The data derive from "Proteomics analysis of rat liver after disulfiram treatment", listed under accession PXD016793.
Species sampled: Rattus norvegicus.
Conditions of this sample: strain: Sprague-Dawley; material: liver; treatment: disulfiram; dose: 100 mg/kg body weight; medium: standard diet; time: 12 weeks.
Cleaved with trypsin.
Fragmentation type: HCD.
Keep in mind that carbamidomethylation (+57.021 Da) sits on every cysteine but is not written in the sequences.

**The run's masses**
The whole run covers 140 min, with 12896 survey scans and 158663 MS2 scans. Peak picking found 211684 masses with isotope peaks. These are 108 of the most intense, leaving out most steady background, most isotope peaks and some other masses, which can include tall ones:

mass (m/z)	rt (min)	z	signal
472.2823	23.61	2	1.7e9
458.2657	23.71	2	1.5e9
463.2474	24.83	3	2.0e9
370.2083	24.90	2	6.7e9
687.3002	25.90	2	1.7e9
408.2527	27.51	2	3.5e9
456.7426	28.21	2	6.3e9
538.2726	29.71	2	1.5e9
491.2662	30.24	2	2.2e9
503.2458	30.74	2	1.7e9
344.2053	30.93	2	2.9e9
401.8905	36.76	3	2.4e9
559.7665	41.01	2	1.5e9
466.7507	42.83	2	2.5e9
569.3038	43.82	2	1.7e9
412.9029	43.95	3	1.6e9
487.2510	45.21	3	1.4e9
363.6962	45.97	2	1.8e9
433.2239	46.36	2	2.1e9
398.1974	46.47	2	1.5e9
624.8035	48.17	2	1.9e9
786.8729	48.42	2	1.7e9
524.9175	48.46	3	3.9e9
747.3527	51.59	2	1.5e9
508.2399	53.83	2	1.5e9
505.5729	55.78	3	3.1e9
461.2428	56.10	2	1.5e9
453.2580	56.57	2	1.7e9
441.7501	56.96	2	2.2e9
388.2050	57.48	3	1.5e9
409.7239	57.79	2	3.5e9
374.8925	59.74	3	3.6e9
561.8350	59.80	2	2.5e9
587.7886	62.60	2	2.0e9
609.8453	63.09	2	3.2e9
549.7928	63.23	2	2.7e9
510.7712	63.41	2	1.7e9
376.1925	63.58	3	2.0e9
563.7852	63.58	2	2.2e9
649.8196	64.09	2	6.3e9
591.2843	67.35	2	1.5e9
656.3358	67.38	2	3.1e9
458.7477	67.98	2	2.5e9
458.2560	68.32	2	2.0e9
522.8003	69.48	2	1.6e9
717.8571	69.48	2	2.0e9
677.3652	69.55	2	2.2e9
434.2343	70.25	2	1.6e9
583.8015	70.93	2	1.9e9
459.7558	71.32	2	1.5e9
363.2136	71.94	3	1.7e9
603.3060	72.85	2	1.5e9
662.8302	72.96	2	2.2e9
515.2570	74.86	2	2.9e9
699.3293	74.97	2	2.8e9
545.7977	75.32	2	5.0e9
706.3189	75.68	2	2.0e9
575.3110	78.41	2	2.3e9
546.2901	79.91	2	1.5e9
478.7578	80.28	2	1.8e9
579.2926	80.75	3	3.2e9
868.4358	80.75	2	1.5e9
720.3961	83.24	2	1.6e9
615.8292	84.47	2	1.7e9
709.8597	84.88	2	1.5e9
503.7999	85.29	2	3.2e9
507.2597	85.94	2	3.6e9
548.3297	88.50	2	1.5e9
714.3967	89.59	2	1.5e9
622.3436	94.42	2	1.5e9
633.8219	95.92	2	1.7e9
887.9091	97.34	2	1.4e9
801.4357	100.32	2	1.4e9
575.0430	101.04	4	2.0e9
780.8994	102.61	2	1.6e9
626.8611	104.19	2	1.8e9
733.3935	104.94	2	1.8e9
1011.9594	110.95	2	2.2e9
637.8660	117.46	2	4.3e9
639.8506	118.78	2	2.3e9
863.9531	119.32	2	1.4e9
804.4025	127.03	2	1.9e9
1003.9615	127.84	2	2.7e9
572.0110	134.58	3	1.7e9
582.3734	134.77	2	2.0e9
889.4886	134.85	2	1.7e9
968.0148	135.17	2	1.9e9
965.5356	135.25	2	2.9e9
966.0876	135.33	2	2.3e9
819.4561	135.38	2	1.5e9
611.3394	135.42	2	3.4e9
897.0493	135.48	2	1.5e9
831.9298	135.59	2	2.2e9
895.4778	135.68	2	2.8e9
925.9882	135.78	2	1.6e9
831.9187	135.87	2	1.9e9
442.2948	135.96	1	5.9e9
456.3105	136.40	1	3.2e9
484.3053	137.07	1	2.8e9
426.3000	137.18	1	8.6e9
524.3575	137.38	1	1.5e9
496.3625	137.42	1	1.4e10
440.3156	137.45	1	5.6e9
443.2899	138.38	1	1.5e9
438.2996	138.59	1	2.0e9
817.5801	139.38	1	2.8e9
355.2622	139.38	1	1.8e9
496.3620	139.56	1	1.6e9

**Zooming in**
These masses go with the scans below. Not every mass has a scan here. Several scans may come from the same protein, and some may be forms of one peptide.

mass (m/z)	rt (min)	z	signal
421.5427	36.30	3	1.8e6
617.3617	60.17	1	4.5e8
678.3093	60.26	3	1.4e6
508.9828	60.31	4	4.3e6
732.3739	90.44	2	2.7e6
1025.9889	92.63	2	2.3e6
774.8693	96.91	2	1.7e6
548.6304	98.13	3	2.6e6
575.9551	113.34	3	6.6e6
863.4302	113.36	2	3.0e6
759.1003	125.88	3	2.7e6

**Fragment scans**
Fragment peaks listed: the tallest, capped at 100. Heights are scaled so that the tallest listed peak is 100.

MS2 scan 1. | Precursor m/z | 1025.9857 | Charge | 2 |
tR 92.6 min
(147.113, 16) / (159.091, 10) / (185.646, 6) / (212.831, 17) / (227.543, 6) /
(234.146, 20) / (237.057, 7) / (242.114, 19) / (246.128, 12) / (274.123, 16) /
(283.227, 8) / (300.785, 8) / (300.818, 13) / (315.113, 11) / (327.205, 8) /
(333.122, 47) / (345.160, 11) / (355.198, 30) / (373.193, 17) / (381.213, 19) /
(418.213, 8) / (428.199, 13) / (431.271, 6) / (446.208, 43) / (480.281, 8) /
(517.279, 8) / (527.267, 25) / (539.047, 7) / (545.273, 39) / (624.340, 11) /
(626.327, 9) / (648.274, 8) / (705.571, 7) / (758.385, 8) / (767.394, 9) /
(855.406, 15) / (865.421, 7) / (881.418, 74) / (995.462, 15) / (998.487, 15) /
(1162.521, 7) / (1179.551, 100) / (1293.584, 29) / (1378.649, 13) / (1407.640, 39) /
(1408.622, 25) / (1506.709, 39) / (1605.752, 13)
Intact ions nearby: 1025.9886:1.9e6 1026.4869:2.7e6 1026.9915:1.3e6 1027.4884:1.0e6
Candidate sequences:
- TACLVVNNPSNPCGSVFSK	99%
From: Tyrosine aminotransferase (Tat, P04694)
Annotated peaks: 147.11 [y1]; 234.15 [y2]; 246.13 [int(CL-CO)]; 274.12 [int(CL)]; 315.11 [b3-H2O]; 333.12 [b3]; 345.16 [int(ACL)]; 373.19 [int(CLV)]; 381.21 [y3]; 418.21 [a4]; 428.20 [b4-H2O]; 446.21 [b4]; 480.28 [y4]; 517.28 [a5]; 527.27 [b5-H2O]; 545.27 [b5]; 624.34 [y6]; 626.33 [b6-H2O]; 758.39 [b7]; 855.41 [b8-NH3]; 881.42 [y8]; 995.46 [y9]; 1162.52 [y11-NH3]; 1179.55 [y11]; 1293.58 [y12]; 1407.64 [y13]; 1506.71 [y14]; 1605.75 [y15]

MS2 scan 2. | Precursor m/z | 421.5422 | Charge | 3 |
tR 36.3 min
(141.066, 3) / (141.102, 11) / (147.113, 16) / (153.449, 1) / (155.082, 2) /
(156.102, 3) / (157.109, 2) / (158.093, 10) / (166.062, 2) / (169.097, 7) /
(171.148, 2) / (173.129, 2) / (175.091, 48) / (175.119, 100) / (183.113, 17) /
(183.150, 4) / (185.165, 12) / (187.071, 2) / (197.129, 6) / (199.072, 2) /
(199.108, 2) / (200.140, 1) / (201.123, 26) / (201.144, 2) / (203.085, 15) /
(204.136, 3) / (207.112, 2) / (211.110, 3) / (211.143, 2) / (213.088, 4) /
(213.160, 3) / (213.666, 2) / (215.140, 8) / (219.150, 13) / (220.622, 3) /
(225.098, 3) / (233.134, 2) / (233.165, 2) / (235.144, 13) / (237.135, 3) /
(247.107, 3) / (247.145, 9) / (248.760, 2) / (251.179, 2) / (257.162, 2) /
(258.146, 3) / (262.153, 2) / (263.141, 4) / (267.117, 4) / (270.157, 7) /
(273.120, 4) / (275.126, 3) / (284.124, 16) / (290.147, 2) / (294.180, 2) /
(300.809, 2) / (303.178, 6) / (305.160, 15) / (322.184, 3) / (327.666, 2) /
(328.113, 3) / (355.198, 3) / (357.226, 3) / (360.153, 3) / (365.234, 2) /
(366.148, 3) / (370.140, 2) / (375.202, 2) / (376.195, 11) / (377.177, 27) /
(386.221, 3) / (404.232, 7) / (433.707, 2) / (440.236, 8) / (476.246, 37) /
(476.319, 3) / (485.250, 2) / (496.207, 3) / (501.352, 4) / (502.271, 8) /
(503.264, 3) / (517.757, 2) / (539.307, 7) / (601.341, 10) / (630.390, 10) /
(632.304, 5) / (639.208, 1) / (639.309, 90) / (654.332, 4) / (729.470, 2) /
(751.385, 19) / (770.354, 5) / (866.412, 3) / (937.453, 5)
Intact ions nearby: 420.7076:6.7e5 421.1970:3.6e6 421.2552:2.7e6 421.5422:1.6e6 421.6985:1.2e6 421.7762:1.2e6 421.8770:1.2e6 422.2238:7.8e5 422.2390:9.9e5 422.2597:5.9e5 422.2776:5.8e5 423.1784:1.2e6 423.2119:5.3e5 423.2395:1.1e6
Candidate sequences:
- EVPADPDVHQR	99%
From: KN motif and ankyrin repeat domain-containing protein 2 (Kank2, D3ZD05)
Annotated peaks: 157.11 [y1-H2O]; 158.09 [y1-NH3]; 175.12 [y1]; 201.12 [a2]; 211.11 [b2-H2O]; 220.62 [y3(2+)]; 270.16 [y4(2+)]; 284.12 [int(PAD)]; 303.18 [y2]; 327.67 [y5(2+)]; 328.11 [int(DPD)]; 376.20 [y6(2+)]; 433.71 [y7(2+)]; 440.24 [y3]; 496.21 [int(PADPD)]; 517.76 [y9(2+)]; 539.31 [y4]; 654.33 [y5]; 751.39 [y6]; 866.41 [y7]; 937.45 [y8]

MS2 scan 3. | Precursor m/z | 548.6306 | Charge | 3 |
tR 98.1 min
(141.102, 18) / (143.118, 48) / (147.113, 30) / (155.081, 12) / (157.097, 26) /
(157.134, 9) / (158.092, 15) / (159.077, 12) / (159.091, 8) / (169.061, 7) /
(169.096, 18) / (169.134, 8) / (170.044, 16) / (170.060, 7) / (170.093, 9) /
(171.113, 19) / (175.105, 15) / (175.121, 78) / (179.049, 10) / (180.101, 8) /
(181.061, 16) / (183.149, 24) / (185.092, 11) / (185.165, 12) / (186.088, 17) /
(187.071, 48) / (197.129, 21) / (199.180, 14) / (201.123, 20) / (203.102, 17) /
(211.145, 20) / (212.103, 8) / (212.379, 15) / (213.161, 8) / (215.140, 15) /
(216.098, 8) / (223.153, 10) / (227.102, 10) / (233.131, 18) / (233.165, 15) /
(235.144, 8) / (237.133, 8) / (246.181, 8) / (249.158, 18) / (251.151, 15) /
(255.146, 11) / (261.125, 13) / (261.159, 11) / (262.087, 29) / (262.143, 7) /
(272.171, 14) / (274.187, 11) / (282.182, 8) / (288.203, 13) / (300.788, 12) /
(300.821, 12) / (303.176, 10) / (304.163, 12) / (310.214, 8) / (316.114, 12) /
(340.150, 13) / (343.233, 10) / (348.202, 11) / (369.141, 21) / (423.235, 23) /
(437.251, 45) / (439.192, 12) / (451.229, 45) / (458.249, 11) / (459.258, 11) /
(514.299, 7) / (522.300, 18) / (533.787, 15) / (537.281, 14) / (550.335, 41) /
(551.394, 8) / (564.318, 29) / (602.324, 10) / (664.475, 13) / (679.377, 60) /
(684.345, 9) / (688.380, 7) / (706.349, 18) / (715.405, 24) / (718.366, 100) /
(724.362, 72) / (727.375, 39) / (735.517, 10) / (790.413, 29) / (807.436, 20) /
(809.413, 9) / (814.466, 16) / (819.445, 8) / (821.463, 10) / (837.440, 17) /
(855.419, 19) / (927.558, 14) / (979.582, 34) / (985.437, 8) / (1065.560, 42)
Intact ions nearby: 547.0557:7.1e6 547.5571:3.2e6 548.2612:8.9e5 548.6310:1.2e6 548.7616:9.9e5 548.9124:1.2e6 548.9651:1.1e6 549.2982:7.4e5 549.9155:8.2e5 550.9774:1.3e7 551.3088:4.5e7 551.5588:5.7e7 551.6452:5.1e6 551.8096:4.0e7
Candidate sequences:
- ATIHVSDIQELYVR	99%
From: Nuclear pore membrane glycoprotein 210 (Nup210, P11654)
Annotated peaks: 155.08 [b2-H2O]; 158.09 [y1-NH3]; 175.12 [y1]; 274.19 [y2]; 423.24 [b4]; 437.25 [y3]; 439.19 [int(HVSD)]; 522.30 [b5]; 550.34 [y4]; 602.32 [y10-H2O(2+)]; 679.38 [y5]; 706.35 [b7-H2O]; 724.36 [b7]; 790.41 [y6-NH3]; 807.44 [y6]; 837.44 [b8]

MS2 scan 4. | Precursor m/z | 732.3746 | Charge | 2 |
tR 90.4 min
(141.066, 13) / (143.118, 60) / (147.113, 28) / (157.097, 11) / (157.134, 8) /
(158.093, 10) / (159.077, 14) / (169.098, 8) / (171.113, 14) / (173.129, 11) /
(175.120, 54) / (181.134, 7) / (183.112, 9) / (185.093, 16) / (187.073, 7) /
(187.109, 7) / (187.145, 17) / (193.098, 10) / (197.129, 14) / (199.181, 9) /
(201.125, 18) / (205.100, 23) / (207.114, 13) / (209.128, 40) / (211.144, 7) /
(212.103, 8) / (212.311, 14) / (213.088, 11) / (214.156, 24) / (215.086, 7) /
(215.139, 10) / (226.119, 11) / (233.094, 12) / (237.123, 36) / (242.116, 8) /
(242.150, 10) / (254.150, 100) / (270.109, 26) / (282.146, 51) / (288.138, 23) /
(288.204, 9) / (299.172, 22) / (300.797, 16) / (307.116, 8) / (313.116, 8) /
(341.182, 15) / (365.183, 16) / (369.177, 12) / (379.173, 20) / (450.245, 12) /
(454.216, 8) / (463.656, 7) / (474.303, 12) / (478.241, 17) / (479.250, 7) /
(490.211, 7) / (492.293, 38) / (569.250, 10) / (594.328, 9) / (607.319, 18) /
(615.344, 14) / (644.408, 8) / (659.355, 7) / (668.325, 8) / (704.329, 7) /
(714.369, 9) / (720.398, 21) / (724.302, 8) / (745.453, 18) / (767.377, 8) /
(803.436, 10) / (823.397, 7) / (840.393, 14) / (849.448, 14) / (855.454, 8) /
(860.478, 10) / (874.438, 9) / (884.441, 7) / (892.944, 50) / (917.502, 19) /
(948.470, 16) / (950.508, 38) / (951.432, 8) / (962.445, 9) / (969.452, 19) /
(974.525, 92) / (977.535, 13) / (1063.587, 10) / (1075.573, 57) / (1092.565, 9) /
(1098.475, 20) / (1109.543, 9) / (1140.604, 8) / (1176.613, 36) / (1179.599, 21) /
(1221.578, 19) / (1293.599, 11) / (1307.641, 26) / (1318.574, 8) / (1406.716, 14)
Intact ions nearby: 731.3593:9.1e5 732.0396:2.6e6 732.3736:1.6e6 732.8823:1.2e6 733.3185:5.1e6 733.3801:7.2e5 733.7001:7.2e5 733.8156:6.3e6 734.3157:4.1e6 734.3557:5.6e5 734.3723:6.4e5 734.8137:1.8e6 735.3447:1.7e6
Candidate sequences:
- GVMTTGGDTGLSVIR	90%
From: Nuclear pore membrane glycoprotein 210 (Nup210, P11654)
Annotated peaks: 157.10 [b2]; 158.09 [y1-NH3]; 175.12 [y1]; 288.14 [b3]; 288.20 [y2]; 450.25 [y9-H2O(2+)]; 474.30 [y4]; 479.25 [y10-NH3(2+)]; 644.41 [y6]; 745.45 [y7]; 860.48 [y8]; 917.50 [y9]; 974.53 [y10]; 1075.57 [y11]; 1176.61 [y12]; 1307.64 [y13]; 1406.72 [y14]

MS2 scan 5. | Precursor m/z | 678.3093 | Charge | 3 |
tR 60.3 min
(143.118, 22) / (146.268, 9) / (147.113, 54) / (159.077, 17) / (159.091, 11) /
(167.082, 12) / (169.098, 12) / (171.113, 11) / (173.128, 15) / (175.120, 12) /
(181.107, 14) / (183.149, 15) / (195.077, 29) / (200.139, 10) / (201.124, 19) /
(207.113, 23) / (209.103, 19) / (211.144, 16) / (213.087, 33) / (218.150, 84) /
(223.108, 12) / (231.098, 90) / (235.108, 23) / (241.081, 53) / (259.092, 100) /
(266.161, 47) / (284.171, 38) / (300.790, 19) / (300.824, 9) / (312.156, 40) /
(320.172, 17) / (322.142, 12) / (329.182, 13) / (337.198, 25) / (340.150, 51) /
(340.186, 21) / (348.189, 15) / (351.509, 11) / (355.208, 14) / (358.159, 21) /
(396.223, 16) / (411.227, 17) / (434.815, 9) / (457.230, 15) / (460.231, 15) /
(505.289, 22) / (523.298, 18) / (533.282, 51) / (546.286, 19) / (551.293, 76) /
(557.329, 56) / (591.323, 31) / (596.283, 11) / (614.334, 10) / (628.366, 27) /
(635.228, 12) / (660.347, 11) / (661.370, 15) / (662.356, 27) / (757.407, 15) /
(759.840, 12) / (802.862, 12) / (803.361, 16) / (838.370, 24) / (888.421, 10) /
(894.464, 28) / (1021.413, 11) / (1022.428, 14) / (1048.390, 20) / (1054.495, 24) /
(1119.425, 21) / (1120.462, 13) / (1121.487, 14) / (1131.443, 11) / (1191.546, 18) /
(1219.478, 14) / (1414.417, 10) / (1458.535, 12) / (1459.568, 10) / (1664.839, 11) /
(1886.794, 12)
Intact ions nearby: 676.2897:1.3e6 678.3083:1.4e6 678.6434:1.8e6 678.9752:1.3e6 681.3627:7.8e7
Candidate sequences:
- EEVASYYHCHEAPLEAK	99%
From: Tyrosine aminotransferase (Tat, P04694)
Annotated peaks: 147.11 [y1]; 200.14 [y2-H2O]; 201.12 [y2-NH3]; 218.15 [y2]; 231.10 [a2]; 241.08 [b2-H2O]; 259.09 [b2]; 329.18 [y3-H2O]; 340.15 [b3-H2O]; 340.19 [int(PLE)]; 358.16 [b3]; 557.33 [y5]; 596.28 [y10(2+)]; 628.37 [y6]; 757.41 [y7]; 802.86 [y13(2+)]; 803.36 [y13(2+)+i]; 838.37 [y14(2+)]; 894.46 [y8]; 1054.50 [y9]; 1191.55 [y10]; 1886.79 [b16]

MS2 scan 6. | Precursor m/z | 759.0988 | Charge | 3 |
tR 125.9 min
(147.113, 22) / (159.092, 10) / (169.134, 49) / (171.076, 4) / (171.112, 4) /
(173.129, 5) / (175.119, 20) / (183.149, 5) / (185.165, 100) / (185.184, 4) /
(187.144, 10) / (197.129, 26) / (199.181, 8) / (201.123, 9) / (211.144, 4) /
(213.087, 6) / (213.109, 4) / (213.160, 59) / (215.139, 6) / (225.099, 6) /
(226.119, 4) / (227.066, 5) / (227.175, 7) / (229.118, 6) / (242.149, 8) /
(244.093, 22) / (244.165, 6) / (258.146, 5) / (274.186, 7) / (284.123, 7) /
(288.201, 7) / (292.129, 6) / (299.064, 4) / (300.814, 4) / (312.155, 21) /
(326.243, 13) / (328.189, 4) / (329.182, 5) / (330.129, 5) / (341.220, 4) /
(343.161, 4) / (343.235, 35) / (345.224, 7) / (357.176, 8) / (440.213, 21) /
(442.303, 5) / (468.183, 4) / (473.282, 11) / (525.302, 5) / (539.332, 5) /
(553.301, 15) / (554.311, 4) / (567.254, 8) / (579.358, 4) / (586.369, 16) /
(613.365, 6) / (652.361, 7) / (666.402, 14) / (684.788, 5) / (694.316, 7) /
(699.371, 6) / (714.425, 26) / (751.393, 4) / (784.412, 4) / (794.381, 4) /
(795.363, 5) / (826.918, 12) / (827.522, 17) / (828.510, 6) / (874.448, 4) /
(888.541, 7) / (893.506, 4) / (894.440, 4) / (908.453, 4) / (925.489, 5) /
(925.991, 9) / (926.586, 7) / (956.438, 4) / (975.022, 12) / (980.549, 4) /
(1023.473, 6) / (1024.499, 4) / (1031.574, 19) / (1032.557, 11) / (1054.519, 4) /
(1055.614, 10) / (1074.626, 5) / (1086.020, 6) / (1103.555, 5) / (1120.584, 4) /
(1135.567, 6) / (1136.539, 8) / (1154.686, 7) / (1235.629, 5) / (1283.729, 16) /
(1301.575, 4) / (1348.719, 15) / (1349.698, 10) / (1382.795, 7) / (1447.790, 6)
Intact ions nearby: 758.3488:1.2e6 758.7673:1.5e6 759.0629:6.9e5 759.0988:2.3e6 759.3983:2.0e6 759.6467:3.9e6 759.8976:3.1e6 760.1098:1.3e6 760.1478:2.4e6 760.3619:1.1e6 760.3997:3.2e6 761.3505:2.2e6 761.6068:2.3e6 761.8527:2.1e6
Candidate sequences:
- VIIVSQDHVEVEVLQLQAVR picked at isotope +1	99%
From: Nuclear pore membrane glycoprotein 210 (Nup210, P11654)
Annotated peaks: 175.12 [y1]; 185.17 [a2]; 213.16 [b2]; 274.19 [y2]; 326.24 [b3]; 328.19 [int(VEV)]; 341.22 [int(VLQ)]; 345.22 [y3]; 468.18 [int(SQDH)]; 473.28 [y4]; 586.37 [y5]; 714.43 [y6]; 827.52 [y7]; 925.49 [y16(2+)]; 925.99 [y16(2+)+i]; 926.59 [y8]; 975.02 [y17(2+)]; 1031.57 [y18(2+)]; 1055.61 [y9]; 1103.56 [b10-NH3]; 1120.58 [b10]; 1154.69 [y10]; 1283.73 [y11]; 1348.72 [b12]; 1382.80 [y12]; 1447.79 [b13]

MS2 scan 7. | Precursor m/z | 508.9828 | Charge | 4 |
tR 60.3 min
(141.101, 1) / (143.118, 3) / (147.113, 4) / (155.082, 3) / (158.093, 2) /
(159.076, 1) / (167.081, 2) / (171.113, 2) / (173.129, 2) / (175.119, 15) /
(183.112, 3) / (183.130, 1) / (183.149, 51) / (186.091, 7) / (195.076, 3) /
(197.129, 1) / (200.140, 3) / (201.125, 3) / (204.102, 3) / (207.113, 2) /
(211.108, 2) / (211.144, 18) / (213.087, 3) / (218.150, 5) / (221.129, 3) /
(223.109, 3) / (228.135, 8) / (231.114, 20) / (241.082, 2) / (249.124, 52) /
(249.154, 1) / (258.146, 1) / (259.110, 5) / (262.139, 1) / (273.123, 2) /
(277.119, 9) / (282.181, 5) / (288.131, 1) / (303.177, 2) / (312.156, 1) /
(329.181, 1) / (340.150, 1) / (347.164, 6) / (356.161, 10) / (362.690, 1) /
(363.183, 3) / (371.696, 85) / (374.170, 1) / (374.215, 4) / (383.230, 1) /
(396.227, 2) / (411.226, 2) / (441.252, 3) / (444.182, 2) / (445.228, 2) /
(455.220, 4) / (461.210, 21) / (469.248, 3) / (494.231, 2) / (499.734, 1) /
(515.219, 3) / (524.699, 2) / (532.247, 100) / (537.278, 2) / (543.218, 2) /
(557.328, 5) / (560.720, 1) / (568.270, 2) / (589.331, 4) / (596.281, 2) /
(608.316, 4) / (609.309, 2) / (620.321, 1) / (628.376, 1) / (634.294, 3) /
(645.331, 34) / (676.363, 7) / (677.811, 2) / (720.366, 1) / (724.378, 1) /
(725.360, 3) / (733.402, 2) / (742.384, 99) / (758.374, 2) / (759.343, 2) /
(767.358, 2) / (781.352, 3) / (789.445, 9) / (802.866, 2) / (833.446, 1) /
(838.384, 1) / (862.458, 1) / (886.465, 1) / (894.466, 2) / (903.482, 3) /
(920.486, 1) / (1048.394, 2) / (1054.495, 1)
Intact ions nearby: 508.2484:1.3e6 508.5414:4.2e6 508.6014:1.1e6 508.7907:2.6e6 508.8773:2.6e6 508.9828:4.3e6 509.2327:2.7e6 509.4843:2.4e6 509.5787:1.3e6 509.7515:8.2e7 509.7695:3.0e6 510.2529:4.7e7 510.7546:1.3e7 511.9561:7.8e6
The same neutral mass as scan 5, at another charge and at about the same time. The peaks in common include scan 5's y1, y2, y5, y8, y9, y10(2+), y13(2+) and y14(2+).
Candidate sequences:
- EEVASYYHCHEAPLEAK	90%
From: Tyrosine aminotransferase (Tat, P04694)
Annotated peaks: 147.11 [y1]; 200.14 [y2-H2O]; 201.13 [y2-NH3]; 218.15 [y2]; 241.08 [b2-H2O]; 329.18 [y3-H2O]; 340.15 [b3-H2O]; 557.33 [y5]; 596.28 [y10(2+)]; 677.81 [y11(2+)]; 759.34 [y12(2+)]; 802.87 [y13(2+)]; 838.38 [y14(2+)]; 894.47 [y8]; 1054.50 [y9]
Likely interfering peptide: EFPIANGDR (2+, m/z 509.75): 175.12 [y1]; 277.12 [b2]; 347.16 [y3]; 374.17 [b3]; 461.21 [y4]; 532.25 [y5]; 645.33 [y6]; 742.38 [y7]

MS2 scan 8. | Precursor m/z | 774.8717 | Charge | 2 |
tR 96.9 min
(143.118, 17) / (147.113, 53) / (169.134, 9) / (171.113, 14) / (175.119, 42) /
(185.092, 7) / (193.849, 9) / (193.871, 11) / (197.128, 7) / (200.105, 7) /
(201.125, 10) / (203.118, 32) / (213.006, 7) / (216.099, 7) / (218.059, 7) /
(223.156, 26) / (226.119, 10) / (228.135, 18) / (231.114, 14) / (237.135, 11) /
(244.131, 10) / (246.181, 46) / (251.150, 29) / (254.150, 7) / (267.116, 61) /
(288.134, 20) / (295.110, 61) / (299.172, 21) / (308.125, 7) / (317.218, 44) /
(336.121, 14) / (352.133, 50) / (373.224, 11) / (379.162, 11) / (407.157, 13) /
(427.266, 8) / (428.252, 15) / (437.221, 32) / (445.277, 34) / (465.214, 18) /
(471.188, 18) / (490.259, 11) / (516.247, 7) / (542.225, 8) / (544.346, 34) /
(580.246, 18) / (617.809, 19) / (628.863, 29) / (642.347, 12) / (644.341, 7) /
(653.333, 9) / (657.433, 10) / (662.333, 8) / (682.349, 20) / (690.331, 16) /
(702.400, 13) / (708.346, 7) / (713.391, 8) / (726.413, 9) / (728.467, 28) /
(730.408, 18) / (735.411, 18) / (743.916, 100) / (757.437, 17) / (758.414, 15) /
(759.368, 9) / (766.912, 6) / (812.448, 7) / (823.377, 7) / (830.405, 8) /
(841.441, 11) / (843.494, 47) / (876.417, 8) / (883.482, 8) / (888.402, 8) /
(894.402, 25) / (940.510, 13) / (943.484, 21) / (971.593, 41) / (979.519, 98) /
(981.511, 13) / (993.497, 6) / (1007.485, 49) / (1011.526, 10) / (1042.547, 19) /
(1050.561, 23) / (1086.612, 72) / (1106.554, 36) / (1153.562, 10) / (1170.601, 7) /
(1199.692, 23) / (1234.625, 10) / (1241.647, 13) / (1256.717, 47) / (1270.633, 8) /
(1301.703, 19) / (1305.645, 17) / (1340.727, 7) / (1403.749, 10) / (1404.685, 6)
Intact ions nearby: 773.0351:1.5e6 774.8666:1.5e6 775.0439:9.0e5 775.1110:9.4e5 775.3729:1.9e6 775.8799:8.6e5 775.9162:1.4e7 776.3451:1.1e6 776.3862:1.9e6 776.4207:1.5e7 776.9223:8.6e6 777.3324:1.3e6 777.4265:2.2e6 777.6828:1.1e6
Candidate sequences:
- YN(+0.98)GYAPSIGYLSSR	40%
From: Tyrosine aminotransferase (Tat, P04694), if the peptide is right
Annotated peaks: 175.12 [y1]; 308.13 [a3]; 336.12 [b3]; 490.26 [y9(2+)]; 682.35 [y6]; 979.52 [y9]; 1050.56 [y10]; 1270.63 [y12]

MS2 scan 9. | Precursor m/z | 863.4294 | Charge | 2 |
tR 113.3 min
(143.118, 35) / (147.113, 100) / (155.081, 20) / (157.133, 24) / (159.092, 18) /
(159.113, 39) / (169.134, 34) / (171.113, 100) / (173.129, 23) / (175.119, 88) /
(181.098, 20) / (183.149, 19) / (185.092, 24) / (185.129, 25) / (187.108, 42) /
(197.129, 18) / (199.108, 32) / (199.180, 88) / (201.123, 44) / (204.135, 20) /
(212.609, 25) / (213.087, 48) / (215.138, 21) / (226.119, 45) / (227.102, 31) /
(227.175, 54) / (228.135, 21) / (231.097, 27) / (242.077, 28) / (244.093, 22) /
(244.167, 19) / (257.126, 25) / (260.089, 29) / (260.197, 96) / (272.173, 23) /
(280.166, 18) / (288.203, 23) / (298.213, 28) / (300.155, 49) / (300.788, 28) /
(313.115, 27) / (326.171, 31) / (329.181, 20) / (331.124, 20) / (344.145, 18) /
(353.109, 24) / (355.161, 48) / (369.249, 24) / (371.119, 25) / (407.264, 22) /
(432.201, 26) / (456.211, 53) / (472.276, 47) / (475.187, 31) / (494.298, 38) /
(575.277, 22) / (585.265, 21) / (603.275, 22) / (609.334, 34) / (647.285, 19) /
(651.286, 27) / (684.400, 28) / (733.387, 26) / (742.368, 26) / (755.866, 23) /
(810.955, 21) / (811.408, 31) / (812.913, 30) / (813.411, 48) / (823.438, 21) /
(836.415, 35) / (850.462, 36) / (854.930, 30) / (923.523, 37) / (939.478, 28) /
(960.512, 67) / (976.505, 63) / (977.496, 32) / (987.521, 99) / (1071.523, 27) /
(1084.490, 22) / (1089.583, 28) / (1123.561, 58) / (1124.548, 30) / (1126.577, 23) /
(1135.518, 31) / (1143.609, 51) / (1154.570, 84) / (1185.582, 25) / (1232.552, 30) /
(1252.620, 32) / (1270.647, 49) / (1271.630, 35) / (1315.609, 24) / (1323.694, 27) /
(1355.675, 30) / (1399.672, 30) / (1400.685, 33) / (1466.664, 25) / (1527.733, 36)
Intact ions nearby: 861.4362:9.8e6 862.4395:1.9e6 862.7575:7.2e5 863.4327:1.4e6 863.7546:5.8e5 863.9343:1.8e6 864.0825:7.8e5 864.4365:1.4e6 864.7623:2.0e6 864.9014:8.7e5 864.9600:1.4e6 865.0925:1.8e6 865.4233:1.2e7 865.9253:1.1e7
Candidate sequences:
- TPQEFYHDTLSFLK	99%
From: Tyrosine aminotransferase (Tat, P04694)
Annotated peaks: 147.11 [y1]; 171.11 [a2]; 181.10 [b2-H2O]; 199.11 [b2]; 260.20 [y2]; 355.16 [int(PQE)]; 407.26 [y3]; 456.21 [b4]; 494.30 [y4]; 585.27 [b5-H2O]; 603.28 [b5]; 651.29 [b11-H2O(2+)]; 755.87 [y12-NH3(2+)]; 812.91 [y13(2+)]; 813.41 [y13(2+)+i]; 854.93 [p-NH3(2+)]; 960.51 [y8]; 1123.56 [y9]; 1232.55 [b10]; 1252.62 [y10-H2O]; 1270.65 [y10]; 1399.67 [y11]; 1400.69 [y11+i]; 1466.66 [b12]; 1527.73 [y12]

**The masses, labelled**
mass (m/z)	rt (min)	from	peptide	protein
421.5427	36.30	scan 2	EVPADPDVHQR	Kank2
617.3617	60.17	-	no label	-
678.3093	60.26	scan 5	EEVASYYHCHEAPLEAK	Tat
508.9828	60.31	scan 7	EEVASYYHCHEAPLEAK	Tat
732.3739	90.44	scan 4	GVMTTGGDTGLSVIR	Nup210
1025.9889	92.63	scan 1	TACLVVNNPSNPCGSVFSK	Tat
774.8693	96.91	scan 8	YN(+0.98)GYAPSIGYLSSR (only a guess)	Tat, if the peptide is right
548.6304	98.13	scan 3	ATIHVSDIQELYVR	Nup210
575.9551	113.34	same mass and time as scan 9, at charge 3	TPQEFYHDTLSFLK	Tat
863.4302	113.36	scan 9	TPQEFYHDTLSFLK	Tat
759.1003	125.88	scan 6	VIIVSQDHVEVEVLQLQAVR picked at isotope +1	Nup210

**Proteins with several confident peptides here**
- Scans 1, 5, 7 and 9: 3 peptides of Tyrosine aminotransferase (Tat, P04694). These scans cover residues 120-136, 209-227 and 334-347 of its 454 residues. Scan 8 may belong here too.
- Scans 3, 4 and 6: 3 peptides of Nuclear pore membrane glycoprotein 210 (Nup210, P11654). These scans cover residues 501-515, 971-984 and 1152-1171 of its 1886 residues.